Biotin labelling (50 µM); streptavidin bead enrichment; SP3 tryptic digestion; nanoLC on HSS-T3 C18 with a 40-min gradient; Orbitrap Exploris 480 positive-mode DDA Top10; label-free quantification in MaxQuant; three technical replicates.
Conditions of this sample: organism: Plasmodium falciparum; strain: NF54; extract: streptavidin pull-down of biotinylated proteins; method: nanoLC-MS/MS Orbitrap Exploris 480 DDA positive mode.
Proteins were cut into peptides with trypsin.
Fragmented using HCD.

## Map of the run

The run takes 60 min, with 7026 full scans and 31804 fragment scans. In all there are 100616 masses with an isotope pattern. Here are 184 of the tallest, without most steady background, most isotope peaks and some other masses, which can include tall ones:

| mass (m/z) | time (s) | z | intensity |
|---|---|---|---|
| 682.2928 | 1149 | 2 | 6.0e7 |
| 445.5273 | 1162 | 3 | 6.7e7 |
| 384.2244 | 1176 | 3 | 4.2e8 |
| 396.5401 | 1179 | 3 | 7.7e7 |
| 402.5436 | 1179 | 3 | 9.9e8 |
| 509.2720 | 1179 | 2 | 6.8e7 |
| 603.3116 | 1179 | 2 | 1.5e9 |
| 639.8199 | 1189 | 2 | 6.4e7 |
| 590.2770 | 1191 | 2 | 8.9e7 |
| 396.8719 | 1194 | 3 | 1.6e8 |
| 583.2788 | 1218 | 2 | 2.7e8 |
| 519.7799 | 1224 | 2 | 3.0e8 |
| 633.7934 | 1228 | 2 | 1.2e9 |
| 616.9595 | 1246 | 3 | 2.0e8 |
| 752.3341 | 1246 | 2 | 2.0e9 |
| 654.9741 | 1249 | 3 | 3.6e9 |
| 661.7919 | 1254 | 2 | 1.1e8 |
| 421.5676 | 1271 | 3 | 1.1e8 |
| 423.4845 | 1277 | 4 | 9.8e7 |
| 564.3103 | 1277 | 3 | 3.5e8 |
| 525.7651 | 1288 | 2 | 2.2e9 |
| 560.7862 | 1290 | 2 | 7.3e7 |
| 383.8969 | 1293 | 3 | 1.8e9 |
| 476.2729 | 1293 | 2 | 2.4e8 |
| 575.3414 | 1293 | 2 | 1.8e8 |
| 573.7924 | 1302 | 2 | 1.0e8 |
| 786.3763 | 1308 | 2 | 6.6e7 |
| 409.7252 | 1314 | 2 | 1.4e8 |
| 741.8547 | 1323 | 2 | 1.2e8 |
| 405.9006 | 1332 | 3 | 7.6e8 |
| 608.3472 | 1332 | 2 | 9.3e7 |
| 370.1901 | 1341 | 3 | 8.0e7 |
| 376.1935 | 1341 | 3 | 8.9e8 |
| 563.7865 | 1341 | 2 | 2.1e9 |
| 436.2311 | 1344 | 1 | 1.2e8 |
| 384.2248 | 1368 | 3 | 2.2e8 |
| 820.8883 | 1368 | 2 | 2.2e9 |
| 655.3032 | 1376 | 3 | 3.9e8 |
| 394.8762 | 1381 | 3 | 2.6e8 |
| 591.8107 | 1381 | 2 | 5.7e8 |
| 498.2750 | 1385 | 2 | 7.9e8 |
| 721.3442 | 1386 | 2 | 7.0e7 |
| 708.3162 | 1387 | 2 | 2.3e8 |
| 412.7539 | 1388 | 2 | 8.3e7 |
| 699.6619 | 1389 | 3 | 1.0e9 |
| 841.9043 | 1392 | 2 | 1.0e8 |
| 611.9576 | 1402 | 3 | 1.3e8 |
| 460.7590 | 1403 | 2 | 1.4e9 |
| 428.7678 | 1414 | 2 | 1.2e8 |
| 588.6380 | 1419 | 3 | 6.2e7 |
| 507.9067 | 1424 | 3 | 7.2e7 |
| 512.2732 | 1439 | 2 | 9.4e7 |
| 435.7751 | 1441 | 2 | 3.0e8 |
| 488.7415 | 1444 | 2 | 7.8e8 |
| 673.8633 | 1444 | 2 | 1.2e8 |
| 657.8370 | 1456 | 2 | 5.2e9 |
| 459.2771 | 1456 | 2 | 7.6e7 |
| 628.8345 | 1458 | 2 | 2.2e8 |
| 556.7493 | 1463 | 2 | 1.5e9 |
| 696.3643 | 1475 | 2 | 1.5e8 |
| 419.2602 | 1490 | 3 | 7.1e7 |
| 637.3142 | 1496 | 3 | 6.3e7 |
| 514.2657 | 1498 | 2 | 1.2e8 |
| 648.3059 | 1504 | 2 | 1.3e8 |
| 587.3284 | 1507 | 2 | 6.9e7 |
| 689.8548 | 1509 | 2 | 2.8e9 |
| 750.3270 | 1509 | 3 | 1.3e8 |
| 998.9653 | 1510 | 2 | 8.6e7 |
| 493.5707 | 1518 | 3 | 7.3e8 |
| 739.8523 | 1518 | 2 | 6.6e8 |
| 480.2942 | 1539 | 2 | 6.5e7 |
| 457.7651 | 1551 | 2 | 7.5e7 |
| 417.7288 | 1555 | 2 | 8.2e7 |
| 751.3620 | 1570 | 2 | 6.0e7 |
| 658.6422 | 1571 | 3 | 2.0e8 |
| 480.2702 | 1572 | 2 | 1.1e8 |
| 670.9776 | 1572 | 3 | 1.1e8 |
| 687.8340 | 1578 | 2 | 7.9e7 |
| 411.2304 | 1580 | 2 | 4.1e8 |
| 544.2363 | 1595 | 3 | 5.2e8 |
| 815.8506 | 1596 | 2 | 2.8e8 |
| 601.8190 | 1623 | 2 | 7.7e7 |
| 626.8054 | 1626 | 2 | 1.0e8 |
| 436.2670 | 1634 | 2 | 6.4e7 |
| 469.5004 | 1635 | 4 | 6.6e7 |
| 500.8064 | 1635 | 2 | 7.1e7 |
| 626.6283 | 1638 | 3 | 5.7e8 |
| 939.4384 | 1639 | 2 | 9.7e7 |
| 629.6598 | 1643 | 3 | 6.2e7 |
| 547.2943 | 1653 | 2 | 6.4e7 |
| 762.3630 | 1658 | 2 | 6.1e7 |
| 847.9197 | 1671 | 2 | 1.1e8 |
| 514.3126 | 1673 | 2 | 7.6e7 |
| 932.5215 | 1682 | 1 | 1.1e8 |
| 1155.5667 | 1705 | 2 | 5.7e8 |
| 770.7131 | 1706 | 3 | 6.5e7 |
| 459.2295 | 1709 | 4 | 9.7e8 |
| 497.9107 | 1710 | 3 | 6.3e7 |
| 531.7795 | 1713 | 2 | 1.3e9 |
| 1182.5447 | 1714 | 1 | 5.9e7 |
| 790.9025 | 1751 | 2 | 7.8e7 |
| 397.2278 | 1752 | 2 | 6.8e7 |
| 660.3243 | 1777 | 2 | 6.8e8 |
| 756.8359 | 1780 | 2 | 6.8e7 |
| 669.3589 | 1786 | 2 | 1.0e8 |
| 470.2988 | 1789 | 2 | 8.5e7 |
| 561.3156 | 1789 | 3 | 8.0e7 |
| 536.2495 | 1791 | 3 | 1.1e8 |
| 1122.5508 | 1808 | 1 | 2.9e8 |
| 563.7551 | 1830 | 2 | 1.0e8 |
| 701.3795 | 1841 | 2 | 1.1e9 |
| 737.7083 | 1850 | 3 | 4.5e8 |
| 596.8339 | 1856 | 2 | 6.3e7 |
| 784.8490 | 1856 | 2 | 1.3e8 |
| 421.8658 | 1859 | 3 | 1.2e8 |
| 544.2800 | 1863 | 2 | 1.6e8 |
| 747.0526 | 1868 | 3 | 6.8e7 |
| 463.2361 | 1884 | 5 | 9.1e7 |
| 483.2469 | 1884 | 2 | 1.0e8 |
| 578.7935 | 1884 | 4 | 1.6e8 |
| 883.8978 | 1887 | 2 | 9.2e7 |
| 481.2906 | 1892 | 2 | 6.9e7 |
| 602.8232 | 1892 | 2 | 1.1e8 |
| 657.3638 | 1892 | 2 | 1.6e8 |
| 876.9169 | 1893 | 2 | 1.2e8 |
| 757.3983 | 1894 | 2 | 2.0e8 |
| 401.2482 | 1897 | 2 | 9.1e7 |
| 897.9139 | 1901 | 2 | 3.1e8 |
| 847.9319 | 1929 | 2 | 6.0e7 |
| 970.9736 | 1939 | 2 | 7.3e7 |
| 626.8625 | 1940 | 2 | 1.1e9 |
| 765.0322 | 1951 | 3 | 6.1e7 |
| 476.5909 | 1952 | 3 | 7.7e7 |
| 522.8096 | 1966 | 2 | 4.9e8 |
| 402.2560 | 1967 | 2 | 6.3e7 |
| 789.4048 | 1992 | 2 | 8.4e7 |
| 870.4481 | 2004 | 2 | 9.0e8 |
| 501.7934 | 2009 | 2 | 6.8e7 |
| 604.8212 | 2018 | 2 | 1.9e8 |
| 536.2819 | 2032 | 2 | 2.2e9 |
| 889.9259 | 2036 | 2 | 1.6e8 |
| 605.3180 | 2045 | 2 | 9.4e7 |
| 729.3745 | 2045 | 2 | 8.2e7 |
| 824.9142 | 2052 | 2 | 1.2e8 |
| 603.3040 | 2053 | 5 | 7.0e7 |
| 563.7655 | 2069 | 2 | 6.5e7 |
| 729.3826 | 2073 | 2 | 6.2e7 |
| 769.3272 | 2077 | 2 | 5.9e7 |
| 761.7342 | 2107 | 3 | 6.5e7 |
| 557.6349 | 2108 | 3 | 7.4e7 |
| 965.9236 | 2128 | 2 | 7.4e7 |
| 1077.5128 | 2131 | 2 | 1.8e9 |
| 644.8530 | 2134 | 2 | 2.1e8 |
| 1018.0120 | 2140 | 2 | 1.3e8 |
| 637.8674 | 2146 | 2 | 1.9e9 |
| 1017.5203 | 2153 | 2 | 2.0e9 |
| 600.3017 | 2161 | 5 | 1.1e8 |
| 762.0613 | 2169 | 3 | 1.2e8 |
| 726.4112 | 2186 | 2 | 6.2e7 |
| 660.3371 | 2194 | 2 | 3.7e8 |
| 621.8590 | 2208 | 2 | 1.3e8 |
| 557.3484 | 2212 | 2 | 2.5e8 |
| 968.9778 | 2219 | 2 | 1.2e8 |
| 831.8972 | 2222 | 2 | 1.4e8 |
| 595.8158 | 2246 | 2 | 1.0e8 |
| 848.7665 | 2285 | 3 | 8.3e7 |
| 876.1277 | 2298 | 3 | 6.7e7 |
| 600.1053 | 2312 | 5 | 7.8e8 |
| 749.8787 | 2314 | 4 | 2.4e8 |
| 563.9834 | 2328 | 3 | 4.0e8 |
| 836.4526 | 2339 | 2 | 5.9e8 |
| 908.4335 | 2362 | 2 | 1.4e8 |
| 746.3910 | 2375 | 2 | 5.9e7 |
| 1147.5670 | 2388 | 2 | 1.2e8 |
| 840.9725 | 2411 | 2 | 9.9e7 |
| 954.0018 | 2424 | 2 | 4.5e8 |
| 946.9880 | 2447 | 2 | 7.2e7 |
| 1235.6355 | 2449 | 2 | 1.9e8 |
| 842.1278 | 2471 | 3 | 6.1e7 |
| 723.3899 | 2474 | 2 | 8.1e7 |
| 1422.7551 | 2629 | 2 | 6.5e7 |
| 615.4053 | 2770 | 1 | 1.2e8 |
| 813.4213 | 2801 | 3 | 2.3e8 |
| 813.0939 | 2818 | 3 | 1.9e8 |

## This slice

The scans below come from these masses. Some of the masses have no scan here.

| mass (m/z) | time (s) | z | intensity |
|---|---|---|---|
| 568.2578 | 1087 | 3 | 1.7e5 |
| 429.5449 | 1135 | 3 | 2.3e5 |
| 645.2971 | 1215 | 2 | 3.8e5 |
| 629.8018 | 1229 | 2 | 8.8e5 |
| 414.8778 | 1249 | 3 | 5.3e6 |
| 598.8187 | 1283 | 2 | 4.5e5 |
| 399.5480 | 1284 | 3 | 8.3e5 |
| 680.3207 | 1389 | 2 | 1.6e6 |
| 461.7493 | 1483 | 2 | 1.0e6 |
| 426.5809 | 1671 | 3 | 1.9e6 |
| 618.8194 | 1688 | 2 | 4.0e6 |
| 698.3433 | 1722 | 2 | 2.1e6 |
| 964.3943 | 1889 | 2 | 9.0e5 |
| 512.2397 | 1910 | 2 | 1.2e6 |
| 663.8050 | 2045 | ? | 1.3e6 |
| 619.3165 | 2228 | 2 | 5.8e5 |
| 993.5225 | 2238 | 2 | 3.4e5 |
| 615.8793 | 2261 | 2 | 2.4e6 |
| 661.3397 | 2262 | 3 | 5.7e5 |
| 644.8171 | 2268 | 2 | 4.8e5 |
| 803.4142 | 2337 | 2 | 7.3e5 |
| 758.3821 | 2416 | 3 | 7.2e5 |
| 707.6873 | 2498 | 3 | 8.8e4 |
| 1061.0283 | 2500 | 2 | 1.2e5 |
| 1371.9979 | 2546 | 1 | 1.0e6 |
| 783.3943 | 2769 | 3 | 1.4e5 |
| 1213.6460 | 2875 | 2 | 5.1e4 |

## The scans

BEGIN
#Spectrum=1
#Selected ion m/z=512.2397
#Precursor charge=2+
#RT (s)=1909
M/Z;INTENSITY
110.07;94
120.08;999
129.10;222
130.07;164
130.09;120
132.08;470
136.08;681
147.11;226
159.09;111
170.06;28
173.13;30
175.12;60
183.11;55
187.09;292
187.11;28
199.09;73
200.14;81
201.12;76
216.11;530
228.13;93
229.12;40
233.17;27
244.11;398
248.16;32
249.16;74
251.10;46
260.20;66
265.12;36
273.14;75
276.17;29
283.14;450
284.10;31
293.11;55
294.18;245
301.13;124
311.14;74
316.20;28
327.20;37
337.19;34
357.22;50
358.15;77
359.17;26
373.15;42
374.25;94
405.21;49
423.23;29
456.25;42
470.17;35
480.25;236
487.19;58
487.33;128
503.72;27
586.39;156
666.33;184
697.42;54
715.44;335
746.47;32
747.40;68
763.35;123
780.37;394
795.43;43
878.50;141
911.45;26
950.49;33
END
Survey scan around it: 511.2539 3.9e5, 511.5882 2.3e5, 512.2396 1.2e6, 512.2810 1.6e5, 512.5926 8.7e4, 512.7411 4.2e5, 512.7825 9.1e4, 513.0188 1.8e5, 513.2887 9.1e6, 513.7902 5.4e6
Leading candidate: GWNWGEFK (99%)
Marked peaks:
147.11: y1
294.18: y2
423.23: y3
480.25: y4
666.33: y5
780.37: y6
244.11: b2
358.15: b3
129.10: y1-H2O
130.09: y1-NH3
276.17: y2-H2O
405.21: y3-H2O
763.35: y6-NH3
216.11: a2
503.72: p-NH3++
273.14: internal WN-CO
301.13: internal WN
373.15: internal WGE
487.19: internal NWGE
120.08: imm. F
159.09: imm. W

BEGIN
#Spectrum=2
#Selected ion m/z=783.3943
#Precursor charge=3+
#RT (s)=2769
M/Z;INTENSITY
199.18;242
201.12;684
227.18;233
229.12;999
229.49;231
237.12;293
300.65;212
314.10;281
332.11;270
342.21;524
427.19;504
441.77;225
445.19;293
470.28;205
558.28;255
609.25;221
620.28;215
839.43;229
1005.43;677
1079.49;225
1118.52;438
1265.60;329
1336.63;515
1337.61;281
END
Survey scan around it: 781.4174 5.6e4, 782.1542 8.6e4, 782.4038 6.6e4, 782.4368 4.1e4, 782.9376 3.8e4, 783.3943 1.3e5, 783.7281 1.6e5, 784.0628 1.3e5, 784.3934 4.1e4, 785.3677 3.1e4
Leading candidate: IDESLIIDIAFLGTHTMGC(+57.02)NK (90%)
Marked peaks:
609.25: y5
1005.43: y9
1118.52: y10
1265.60: y11
1336.63: y12
229.12: b2
445.19: b4
558.28: b5
427.19: b4-H2O
201.12: a2
199.18: internal LI-CO
227.18: internal LI
314.10: internal DES-H2O
332.11: internal DES
342.21: internal IID

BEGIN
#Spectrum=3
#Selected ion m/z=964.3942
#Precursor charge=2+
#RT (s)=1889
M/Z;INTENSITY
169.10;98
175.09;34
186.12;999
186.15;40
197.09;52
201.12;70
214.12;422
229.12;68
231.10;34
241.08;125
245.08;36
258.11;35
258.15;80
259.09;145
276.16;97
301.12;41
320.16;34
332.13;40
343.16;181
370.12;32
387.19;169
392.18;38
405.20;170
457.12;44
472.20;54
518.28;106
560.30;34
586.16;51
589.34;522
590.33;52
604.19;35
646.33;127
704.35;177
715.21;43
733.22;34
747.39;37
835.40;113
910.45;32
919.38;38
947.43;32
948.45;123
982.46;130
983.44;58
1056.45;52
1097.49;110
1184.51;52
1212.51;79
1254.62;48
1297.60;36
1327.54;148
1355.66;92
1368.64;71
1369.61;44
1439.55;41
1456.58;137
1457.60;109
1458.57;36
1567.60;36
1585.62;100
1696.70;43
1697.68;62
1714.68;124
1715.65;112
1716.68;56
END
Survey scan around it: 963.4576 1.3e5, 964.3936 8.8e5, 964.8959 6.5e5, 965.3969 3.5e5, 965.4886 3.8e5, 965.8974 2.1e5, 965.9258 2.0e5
Leading candidate: NVEEEDDDFMDAIEEK (99%)
Marked peaks:
276.16: y2
405.20: y3
518.28: y4
704.35: y6
835.40: y7
982.46: y8
1097.49: y9
1212.51: y10
1327.54: y11
1456.58: y12
1585.62: y13
1714.68: y14
214.12: b2
343.16: b3
472.20: b4
258.15: y2-H2O
387.19: y3-H2O
1439.55: y12-NH3
1567.60: y13-H2O
197.09: b2-NH3
186.12: a2
201.12: internal VE-CO
229.12: internal VE
231.10: internal EE-CO
241.08: internal EE-H2O
245.08: internal ED
259.09: internal EE

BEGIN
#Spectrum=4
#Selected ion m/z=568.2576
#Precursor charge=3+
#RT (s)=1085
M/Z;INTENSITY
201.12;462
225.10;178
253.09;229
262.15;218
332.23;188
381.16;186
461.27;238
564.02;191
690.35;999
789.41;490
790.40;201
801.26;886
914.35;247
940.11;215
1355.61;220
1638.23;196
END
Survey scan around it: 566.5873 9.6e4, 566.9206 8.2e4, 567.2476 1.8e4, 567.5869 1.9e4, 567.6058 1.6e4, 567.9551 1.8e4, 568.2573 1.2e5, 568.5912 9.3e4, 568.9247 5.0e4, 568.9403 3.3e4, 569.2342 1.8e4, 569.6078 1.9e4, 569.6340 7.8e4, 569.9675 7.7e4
Leading candidate: DLDHC(+57.02)C(+57.02)LVNDEGKK (90%)
Marked peaks:
332.23: y3
461.27: y4
690.35: y6
789.41: y7
801.26: b6
914.35: b7
201.12: a2
225.10: internal DH-CO
253.09: internal DH

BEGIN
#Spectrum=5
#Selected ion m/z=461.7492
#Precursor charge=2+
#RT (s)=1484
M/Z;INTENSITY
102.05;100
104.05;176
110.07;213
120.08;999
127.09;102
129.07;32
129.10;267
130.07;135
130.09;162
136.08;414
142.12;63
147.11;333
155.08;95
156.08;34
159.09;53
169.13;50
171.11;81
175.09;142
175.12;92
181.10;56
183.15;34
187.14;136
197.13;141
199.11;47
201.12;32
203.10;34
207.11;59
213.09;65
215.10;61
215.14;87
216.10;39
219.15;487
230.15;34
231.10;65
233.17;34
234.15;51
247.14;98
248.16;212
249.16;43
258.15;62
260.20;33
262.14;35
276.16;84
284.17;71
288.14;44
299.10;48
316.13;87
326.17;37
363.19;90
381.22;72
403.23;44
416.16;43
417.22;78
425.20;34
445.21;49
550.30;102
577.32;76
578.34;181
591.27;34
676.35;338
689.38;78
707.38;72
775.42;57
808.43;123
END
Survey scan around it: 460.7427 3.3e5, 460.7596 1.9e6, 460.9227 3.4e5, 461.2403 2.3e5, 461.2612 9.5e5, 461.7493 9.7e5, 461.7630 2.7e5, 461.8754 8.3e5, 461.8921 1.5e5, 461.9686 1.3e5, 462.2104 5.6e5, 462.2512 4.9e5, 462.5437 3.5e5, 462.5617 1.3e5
Leading candidate: FVVDVDTK (70%)
Marked peaks:
147.11: y1
248.16: y2
363.19: y3
676.35: y6
775.42: y7
247.14: b2
129.10: y1-H2O
130.09: y1-NH3
230.15: y2-H2O
219.15: a2
120.08: imm. F

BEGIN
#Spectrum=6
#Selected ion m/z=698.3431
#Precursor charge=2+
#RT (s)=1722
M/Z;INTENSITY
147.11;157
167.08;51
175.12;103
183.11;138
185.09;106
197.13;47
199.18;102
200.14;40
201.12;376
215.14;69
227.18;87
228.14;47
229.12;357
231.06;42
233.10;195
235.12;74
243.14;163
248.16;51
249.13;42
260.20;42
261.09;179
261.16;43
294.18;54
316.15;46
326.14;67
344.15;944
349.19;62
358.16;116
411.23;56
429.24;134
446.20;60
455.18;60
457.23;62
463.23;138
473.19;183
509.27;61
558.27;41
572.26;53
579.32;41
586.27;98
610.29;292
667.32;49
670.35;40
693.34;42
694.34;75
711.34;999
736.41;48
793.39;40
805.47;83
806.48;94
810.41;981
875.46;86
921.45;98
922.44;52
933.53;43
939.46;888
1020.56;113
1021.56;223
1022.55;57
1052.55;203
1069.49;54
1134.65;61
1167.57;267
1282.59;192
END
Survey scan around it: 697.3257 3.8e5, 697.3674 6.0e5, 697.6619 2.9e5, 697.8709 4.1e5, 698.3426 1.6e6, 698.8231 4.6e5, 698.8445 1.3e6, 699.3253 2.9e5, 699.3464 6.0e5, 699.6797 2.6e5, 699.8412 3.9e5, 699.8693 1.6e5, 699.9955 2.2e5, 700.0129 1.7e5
Leading candidate: LDDLEVTFNSSR (99%)
Marked peaks:
175.12: y1
349.19: y3
463.23: y4
610.29: y5
711.34: y6
810.41: y7
939.46: y8
1052.55: y9
1167.57: y10
1282.59: y11
229.12: b2
344.15: b3
457.23: b4
586.27: b5
446.20: y4-NH3
693.34: y6-H2O
793.39: y7-NH3
921.45: y8-H2O
922.44: y8-NH3
326.14: b3-H2O
201.12: a2
316.15: a3
429.24: a4
215.14: internal LE-CO
231.06: internal DD
243.14: internal LE
249.13: internal TF
358.16: internal DLE
473.19: internal DDLE

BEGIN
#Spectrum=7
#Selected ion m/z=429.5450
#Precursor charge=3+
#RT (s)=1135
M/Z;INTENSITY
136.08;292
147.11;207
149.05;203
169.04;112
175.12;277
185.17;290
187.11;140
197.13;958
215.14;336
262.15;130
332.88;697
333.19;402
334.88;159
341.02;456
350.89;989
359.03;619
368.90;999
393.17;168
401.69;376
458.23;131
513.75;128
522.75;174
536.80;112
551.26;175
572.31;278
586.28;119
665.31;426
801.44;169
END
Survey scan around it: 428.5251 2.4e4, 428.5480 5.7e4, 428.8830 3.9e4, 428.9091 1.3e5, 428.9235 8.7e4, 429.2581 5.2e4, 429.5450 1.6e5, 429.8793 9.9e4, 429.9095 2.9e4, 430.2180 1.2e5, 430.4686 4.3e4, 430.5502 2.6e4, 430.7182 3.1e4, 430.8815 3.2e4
Leading candidate: EIEIHNSMASR (50%) or ELEIHNSMASR (50%)
These differ only by I and L, which have the same mass.
Marked peaks under the best match:
175.12: y1
262.15: y2
333.19: y3
551.26: y5
665.31: y6
401.69: y7++
458.23: y8++
522.75: y9++
393.17: y7-NH3++
513.75: y9-H2O++
215.14: a2

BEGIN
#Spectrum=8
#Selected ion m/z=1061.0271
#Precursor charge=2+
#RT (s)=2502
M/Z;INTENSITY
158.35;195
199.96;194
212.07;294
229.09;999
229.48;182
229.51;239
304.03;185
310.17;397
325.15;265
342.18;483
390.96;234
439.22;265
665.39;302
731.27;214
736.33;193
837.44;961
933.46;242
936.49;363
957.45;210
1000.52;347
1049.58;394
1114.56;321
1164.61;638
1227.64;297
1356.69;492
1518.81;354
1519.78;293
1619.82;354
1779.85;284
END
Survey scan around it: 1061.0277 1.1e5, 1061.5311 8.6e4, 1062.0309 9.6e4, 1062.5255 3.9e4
Leading candidate: NNIC(+57.02)TK(+226.08)DLVGDLLEYK (90%)
Marked peaks:
439.22: y3
665.39: y5
837.44: y7
936.49: y8
1049.58: y9
1164.61: y10
1518.81: y11
1619.82: y12
1779.85: y13
229.09: b2
342.18: b3
212.07: b2-NH3
325.15: b3-NH3

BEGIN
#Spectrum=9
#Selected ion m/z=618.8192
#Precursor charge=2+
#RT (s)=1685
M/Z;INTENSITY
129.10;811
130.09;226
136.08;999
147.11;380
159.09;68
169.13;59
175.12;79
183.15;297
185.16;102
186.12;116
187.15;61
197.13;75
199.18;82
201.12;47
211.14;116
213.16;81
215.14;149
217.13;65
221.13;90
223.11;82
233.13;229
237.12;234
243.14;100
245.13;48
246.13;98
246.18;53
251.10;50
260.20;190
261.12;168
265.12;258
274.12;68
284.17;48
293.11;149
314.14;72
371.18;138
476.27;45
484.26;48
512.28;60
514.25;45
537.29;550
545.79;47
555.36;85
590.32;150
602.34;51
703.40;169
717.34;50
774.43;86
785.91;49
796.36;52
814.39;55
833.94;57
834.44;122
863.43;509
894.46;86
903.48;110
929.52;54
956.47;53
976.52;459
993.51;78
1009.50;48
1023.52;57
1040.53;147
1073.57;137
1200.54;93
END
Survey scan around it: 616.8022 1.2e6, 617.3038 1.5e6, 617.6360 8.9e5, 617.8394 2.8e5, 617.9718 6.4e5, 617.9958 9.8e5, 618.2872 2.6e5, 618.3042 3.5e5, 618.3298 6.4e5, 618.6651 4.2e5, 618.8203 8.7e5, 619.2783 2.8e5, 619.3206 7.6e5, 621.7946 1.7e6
Leading candidate: YPLC(+57.02)INSEIK (99%)
Marked peaks:
147.11: y1
260.20: y2
476.27: y4
590.32: y5
703.40: y6
863.43: y7
976.52: y8
1073.57: y9
537.29: y9++
261.12: b2
129.10: y1-H2O
130.09: y1-NH3
233.13: a2
183.15: internal PL-CO
211.14: internal PL
215.14: internal EI-CO
243.14: internal EI
246.13: internal LC(+57.02)-CO
274.12: internal LC(+57.02)
371.18: internal PLC(+57.02)
484.26: internal PLC(+57.02)I
136.08: imm. Y

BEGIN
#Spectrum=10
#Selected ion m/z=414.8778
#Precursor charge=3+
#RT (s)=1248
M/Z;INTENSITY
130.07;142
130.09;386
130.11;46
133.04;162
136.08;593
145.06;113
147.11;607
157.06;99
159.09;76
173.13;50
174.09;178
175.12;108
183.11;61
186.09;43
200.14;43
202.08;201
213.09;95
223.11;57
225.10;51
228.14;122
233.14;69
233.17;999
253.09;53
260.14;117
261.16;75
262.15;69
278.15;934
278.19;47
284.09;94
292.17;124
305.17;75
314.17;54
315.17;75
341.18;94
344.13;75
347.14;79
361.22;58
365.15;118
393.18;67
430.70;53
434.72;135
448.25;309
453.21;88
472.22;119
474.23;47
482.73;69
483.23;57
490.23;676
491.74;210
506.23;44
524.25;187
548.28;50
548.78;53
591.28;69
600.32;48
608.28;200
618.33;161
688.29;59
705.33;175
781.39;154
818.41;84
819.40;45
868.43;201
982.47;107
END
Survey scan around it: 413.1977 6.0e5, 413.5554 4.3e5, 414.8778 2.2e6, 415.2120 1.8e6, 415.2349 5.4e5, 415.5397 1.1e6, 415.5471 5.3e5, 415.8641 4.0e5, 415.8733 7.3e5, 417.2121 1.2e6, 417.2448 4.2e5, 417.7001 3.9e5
Leading candidate: FINSYKPDMK (99%)
Marked peaks:
147.11: y1
278.15: y2
393.18: y3
490.23: y4
618.33: y5
781.39: y6
868.43: y7
434.72: y7++
982.47: y8
491.74: y8++
548.28: y9++
261.16: b2
130.09: y1-NH3
260.14: y2-H2O
472.22: y4-H2O
600.32: y5-H2O
482.73: y8-H2O++
483.23: y8-NH3++
474.23: b8-H2O++
233.17: a2
174.09: internal NS-CO
200.14: internal IN-CO
202.08: internal NS
213.09: internal PD
228.14: internal IN
292.17: internal YK
315.17: internal INS
341.18: internal KPD
344.13: internal PDM
347.14: internal NSY-H2O
365.15: internal NSY
136.08: imm. Y
548.78: y9++ iso1

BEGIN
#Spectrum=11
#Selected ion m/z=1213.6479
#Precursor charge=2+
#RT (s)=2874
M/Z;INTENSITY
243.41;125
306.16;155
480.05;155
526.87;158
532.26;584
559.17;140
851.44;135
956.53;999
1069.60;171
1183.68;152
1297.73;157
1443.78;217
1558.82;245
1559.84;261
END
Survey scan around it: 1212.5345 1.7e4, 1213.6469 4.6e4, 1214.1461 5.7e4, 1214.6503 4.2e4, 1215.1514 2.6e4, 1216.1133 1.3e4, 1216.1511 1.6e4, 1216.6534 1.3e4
Leading candidate: VGINGEANLDFLNIPLTIPEMR (90%)
Marked peaks:
306.16: y2
532.26: y4
956.53: y8
1069.60: y9
1443.78: y12
1558.82: y13
851.44: b9-NH3

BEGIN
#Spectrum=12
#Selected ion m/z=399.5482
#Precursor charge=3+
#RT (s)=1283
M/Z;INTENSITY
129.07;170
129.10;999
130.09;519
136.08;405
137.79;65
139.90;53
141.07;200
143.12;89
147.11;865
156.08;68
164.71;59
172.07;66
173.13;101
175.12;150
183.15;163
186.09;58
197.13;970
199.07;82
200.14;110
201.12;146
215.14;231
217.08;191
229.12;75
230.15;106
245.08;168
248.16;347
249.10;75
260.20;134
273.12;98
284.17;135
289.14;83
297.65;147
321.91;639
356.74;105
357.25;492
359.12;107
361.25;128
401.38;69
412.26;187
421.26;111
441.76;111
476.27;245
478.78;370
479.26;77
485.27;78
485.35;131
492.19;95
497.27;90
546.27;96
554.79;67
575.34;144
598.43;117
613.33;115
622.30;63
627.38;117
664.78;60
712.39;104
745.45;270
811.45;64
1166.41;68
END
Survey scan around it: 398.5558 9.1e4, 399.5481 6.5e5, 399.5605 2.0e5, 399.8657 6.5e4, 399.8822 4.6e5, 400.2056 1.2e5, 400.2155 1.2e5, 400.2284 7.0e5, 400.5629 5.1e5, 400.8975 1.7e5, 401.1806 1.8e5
Leading candidate: ANEHGIVDLTK (99%)
Marked peaks:
147.11: y1
248.16: y2
361.25: y3
476.27: y4
575.34: y5
745.45: y7
441.76: y8++
186.09: b2
622.30: b6
129.10: y1-H2O
130.09: y1-NH3
230.15: y2-H2O
497.27: y9-H2O++
554.79: y10-NH3++
492.19: b5-NH3

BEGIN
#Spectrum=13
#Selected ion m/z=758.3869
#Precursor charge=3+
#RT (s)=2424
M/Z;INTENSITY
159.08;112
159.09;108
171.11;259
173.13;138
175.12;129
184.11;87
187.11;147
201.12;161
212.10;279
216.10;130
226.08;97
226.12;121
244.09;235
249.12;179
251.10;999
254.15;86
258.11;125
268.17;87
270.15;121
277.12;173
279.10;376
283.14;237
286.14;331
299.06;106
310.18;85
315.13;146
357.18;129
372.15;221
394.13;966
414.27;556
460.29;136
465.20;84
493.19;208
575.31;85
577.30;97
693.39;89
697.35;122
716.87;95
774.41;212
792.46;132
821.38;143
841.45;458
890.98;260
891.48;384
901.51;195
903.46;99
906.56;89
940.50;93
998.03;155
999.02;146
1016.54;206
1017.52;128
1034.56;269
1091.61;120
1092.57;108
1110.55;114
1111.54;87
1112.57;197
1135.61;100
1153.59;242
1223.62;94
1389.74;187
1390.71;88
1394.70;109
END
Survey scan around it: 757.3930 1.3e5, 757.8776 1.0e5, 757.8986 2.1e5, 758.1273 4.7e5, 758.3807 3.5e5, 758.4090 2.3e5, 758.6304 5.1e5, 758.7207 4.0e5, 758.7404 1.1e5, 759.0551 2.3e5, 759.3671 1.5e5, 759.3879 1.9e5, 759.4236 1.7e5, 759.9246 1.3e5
Leading candidate: DYDVVSSIIQHLDNVDANKK (90%)
Marked peaks:
460.29: y4
575.31: y5
903.46: y8
1016.54: y9
1153.59: y10
577.30: y10++
841.45: y15++
890.98: y16++
998.03: y18++
279.10: b2
394.13: b3
493.19: b4
1135.61: y10-H2O
251.10: a2
465.20: a4
286.14: internal VDA
891.48: y16++ iso1

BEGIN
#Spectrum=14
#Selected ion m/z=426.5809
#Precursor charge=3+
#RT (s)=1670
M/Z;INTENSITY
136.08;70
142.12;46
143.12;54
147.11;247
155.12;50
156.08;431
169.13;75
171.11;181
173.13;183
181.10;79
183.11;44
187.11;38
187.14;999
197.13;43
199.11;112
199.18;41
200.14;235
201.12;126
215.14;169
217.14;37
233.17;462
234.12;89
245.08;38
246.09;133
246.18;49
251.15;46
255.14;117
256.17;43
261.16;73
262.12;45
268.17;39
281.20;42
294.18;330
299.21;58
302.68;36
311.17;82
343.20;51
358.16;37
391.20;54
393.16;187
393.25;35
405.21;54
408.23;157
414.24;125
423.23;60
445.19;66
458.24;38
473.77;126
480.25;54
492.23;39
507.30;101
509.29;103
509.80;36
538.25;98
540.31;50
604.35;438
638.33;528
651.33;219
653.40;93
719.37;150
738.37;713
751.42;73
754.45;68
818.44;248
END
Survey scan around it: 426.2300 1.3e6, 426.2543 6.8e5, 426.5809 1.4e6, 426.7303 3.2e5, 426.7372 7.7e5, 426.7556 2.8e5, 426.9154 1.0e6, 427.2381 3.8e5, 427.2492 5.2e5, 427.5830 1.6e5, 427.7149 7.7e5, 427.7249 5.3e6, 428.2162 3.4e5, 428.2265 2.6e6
Leading candidate: not identified

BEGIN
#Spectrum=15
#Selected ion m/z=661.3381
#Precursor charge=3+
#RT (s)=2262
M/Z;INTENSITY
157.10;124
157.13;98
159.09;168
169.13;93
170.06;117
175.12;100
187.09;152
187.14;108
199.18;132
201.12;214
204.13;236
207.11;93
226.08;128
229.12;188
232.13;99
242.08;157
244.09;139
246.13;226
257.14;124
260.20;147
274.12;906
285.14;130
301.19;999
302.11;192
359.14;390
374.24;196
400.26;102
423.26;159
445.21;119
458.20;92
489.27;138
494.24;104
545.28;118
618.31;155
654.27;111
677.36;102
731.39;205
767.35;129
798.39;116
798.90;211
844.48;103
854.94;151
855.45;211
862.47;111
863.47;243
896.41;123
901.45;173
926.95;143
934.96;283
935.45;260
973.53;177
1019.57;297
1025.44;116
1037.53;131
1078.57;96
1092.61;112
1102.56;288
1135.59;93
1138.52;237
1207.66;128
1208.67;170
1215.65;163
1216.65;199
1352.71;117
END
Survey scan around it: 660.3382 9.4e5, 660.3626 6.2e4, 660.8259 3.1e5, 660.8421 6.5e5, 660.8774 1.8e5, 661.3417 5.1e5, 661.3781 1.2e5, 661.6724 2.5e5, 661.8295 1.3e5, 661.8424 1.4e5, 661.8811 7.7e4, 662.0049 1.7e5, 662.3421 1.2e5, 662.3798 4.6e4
Leading candidate: IC(+57.02)INEHIEEIIEDNLK (99%)
Marked peaks:
260.20: y2
374.24: y3
489.27: y4
618.31: y5
731.39: y6
844.48: y7
973.53: y8
1102.56: y9
1215.65: y10
1352.71: y11
798.39: y13++
854.94: y14++
934.96: y15++
274.12: b2
767.35: b6
1138.52: b9
246.13: a2
494.24: internal INEH
798.90: y13++ iso1
855.45: y14++ iso1
1216.65: y10 iso1
Likely interfering peptide: DWGVDVFTVPGK (2+, m/z 660.34): y2 204.13, y3 301.19, b2 302.11, b3 359.14, y4 400.26, y8 862.47

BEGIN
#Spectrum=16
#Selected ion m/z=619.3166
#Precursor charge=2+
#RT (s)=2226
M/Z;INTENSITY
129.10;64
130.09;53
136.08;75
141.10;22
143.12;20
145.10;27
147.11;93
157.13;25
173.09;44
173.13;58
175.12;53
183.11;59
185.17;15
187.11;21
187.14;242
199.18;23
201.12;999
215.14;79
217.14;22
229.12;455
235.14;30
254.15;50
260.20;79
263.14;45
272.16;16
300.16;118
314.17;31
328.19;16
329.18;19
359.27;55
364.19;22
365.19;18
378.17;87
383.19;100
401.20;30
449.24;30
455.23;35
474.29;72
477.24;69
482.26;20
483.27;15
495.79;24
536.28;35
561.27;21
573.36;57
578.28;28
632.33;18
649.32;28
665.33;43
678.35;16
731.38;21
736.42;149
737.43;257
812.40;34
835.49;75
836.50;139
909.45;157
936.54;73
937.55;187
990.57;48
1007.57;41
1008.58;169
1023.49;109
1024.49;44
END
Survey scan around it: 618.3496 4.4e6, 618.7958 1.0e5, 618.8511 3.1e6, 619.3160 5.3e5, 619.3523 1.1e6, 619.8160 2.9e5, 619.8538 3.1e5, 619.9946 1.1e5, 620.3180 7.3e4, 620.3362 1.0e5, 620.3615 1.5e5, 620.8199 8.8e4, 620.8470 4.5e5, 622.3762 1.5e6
Leading candidate: TINPFEFVDR (90%)
Marked peaks:
175.12: y1
536.28: y4
665.33: y5
812.40: y6
909.45: y7
455.23: y7++
1023.49: y8
215.14: b2
329.18: b3
187.14: a2

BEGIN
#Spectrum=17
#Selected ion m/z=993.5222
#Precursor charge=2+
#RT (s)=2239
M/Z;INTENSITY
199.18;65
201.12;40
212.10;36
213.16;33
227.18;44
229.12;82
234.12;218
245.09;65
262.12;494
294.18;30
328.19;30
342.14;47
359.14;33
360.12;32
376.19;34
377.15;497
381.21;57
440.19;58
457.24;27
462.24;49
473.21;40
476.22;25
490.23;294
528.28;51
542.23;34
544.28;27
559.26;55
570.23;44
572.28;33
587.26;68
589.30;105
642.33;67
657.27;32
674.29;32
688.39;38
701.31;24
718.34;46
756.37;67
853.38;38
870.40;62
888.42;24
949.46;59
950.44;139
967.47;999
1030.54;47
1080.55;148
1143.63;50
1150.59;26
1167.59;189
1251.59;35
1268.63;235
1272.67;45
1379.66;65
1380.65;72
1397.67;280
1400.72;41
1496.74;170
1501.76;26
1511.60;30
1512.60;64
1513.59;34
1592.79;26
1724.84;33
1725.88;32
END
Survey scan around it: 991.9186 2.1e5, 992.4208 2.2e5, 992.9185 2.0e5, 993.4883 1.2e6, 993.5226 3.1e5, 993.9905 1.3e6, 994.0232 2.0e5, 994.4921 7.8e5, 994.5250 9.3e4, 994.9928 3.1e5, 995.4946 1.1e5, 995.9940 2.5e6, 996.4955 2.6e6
Leading candidate: LIEETQELNEVEADLIK (90%)
Marked peaks:
688.39: y6
1030.54: y9
1143.63: y10
1272.67: y11
1400.72: y12
227.18: b2
199.18: a2
Likely interfering peptide: NFDLVETSLPNNNFSFK (2+, m/z 993.49): b2 262.12, y2 294.18, b3 377.15, y3 381.21, b4 490.23, y4 528.28, b5 589.30, y5 642.33, b6 718.34, y6 756.37, y8 967.47, y9 1080.55, y10 1167.59, y11 1268.63, y12 1397.67, y13 1496.74

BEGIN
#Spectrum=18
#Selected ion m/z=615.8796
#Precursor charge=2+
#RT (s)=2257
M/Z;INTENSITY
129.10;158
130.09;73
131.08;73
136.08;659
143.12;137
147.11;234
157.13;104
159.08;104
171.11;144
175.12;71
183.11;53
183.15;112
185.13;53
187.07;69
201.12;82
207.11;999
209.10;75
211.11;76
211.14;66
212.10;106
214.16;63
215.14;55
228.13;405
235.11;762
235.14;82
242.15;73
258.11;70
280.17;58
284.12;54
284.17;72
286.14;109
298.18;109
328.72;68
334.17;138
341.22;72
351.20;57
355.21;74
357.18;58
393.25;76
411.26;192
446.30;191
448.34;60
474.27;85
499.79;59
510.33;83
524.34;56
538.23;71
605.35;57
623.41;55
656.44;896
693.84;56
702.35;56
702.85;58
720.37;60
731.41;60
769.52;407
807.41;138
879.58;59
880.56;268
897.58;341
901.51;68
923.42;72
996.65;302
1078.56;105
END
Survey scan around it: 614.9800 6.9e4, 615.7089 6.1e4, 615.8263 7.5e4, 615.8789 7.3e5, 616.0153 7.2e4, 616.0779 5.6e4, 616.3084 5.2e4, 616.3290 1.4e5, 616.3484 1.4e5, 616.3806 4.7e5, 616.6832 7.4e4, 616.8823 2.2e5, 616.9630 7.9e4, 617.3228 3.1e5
Leading candidate: AYVQLPISLVK (99%)
Marked peaks:
147.11: y1
446.30: y4
656.44: y6
328.72: y6++
769.52: y7
897.58: y8
996.65: y9
235.11: b2
334.17: b3
129.10: y1-H2O
130.09: y1-NH3
879.58: y8-H2O
880.56: y8-NH3
207.11: a2
183.11: internal IS-H2O
183.15: internal LP-CO
201.12: internal IS
211.14: internal LP
214.16: internal QL-CO
228.13: internal VQ
242.15: internal QL
280.17: internal PIS-H2O
298.18: internal PIS
341.22: internal VQL
411.26: internal LPIS
510.33: internal PISLV
136.08: imm. Y

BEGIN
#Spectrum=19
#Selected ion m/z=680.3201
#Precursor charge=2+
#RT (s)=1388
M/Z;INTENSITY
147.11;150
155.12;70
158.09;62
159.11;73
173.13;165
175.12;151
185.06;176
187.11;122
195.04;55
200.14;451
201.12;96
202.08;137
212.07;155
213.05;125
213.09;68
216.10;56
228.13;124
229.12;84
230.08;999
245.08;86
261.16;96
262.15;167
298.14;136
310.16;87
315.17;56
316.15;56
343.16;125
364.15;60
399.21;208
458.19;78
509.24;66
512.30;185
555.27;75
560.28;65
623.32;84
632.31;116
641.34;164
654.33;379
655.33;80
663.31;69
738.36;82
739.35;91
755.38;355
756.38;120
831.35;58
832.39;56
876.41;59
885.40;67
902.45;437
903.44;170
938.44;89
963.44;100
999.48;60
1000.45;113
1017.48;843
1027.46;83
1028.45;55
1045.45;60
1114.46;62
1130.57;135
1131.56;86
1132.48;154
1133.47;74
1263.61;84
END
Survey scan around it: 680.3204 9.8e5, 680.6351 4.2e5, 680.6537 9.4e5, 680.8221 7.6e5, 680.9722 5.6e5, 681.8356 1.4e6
Leading candidate: DNIDFNELHSR (99%)
Marked peaks:
175.12: y1
262.15: y2
399.21: y3
512.30: y4
641.34: y5
755.38: y6
902.45: y7
1017.48: y8
509.24: y8++
1130.57: y9
230.08: b2
343.16: b3
458.19: b4
158.09: y1-NH3
623.32: y5-H2O
738.36: y6-NH3
999.48: y8-H2O
1000.45: y8-NH3
212.07: b2-H2O
213.05: b2-NH3
202.08: a2
315.17: a3
200.14: internal NI-CO
201.12: internal ID-CO
228.13: internal NI
229.12: internal ID

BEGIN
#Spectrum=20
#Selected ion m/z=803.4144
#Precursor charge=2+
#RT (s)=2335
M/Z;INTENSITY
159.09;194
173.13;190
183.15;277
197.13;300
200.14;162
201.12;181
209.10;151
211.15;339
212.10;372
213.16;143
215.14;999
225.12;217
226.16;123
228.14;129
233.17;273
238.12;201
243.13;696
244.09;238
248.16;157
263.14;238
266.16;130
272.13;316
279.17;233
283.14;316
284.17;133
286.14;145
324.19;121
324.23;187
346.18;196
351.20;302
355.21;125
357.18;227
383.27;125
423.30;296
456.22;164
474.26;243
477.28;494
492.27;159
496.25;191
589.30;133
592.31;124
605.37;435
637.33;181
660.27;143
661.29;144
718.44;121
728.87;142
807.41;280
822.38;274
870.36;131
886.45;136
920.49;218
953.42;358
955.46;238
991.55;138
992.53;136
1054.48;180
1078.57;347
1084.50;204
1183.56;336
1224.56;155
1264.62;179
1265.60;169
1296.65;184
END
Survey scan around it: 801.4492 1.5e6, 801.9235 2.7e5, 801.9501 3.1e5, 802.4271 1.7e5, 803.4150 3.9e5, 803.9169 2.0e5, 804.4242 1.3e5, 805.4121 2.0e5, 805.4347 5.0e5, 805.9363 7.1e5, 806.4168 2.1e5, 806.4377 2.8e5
Leading candidate: ELVGDMNELKPTFL (90%)
Marked peaks:
279.17: y2
477.28: y4
605.37: y5
718.44: y6
1264.62: y11
243.13: b2
225.12: b2-H2O
324.19: b3-H2O
496.25: b5-H2O
870.36: b8-H2O
728.87: b13-H2O++
215.14: a2
272.13: internal VGD
346.18: internal PTF
357.18: internal NEL

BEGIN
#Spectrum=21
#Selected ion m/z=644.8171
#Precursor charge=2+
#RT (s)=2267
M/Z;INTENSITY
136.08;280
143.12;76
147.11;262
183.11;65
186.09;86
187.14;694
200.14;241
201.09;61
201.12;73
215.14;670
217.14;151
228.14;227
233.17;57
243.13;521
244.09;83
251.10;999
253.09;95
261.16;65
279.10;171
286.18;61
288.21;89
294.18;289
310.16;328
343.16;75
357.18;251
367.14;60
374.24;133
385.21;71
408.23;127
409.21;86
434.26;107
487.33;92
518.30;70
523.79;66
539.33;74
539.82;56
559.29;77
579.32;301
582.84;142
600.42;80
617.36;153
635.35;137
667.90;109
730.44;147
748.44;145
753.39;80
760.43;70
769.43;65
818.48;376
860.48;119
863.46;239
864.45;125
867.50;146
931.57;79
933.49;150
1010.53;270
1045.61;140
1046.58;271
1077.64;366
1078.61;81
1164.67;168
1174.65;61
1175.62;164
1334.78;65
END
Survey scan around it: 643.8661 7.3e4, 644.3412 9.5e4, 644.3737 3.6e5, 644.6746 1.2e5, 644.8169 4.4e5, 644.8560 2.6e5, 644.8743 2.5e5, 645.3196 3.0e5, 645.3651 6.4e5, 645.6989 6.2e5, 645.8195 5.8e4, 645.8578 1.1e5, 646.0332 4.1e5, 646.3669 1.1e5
Leading candidate: DYFDINLNFK (99%)
Marked peaks:
147.11: y1
294.18: y2
408.23: y3
635.35: y5
748.44: y6
863.46: y7
1010.53: y8
279.10: b2
251.10: a2
343.16: internal DIN
136.08: imm. Y

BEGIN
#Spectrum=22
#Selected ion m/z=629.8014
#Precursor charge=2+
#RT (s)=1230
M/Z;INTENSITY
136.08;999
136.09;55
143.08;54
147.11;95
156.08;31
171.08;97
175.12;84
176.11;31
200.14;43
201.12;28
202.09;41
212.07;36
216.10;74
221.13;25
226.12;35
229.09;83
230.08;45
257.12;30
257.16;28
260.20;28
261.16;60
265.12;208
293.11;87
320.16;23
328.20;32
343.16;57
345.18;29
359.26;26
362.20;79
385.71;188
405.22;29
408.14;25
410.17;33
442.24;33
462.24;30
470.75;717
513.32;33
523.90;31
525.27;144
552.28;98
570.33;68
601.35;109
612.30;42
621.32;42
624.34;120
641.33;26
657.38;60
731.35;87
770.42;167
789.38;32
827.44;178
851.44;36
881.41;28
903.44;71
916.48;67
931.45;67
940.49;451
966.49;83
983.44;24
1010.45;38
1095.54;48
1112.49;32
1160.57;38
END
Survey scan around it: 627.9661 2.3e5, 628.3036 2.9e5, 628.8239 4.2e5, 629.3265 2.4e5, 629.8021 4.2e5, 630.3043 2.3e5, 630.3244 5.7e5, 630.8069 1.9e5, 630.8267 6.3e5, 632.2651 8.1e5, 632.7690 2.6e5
Leading candidate: YEDNIVYTNK (99%)
Marked peaks:
147.11: y1
261.16: y2
362.20: y3
525.27: y4
624.34: y5
966.49: y8
1095.54: y9
293.11: b2
408.14: b3
1112.49: b9
345.18: y3-NH3
265.12: a2
343.16: internal DNI
136.08: imm. Y

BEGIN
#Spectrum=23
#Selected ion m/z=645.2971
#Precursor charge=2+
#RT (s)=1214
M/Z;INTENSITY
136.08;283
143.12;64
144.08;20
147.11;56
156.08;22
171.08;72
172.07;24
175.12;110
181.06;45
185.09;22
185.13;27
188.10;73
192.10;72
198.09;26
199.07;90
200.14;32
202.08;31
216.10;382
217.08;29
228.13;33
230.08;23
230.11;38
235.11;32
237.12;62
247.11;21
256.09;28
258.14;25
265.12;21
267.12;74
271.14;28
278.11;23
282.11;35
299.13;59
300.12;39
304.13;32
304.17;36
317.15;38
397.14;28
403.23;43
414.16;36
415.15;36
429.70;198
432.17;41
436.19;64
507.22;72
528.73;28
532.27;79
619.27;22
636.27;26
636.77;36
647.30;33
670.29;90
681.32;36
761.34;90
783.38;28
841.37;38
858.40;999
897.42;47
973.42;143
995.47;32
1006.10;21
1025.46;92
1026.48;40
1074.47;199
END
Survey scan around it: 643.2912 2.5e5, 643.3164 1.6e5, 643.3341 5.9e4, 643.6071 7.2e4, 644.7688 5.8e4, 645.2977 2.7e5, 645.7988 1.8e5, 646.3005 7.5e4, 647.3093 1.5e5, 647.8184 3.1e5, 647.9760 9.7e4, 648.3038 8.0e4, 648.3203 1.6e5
Leading candidate: YTGANLYAC(+57.02)EK (99%)
Marked peaks:
147.11: y1
436.19: y3
670.29: y5
897.42: y7
1025.46: y9
265.12: b2
507.22: b5
783.38: b7
258.14: y2-H2O
247.11: b2-H2O
304.13: b3-H2O
237.12: a2
136.08: imm. Y

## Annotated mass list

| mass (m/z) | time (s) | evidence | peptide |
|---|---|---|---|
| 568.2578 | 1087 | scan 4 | DLDHC(+57.02)C(+57.02)LVNDEGKK |
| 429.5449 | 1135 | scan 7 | EIEIHNSMASR (I or L uncertain) |
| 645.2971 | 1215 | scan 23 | YTGANLYAC(+57.02)EK |
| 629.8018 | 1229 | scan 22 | YEDNIVYTNK |
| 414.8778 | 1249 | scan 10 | FINSYKPDMK |
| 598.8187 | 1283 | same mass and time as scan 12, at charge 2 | ANEHGIVDLTK |
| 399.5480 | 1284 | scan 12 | ANEHGIVDLTK |
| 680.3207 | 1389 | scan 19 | DNIDFNELHSR |
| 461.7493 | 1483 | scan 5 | FVVDVDTK (uncertain) |
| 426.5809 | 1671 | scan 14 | not assigned |
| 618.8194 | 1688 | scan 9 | YPLC(+57.02)INSEIK |
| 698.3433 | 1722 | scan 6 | LDDLEVTFNSSR |
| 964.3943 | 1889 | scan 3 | NVEEEDDDFMDAIEEK |
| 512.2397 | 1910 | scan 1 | GWNWGEFK |
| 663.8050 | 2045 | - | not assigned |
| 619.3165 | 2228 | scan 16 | TINPFEFVDR |
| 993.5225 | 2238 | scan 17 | LIEETQELNEVEADLIK |
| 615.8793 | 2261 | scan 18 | AYVQLPISLVK |
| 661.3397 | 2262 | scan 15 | IC(+57.02)INEHIEEIIEDNLK |
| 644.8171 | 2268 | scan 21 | DYFDINLNFK |
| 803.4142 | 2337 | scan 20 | ELVGDMNELKPTFL |
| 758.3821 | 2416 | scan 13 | DYDVVSSIIQHLDNVDANKK |
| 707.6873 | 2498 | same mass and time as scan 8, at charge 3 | NNIC(+57.02)TK(+226.08)DLVGDLLEYK |
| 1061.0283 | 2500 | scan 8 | NNIC(+57.02)TK(+226.08)DLVGDLLEYK |
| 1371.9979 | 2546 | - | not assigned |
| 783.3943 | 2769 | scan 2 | IDESLIIDIAFLGTHTMGC(+57.02)NK |
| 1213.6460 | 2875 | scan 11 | VGINGEANLDFLNIPLTIPEMR |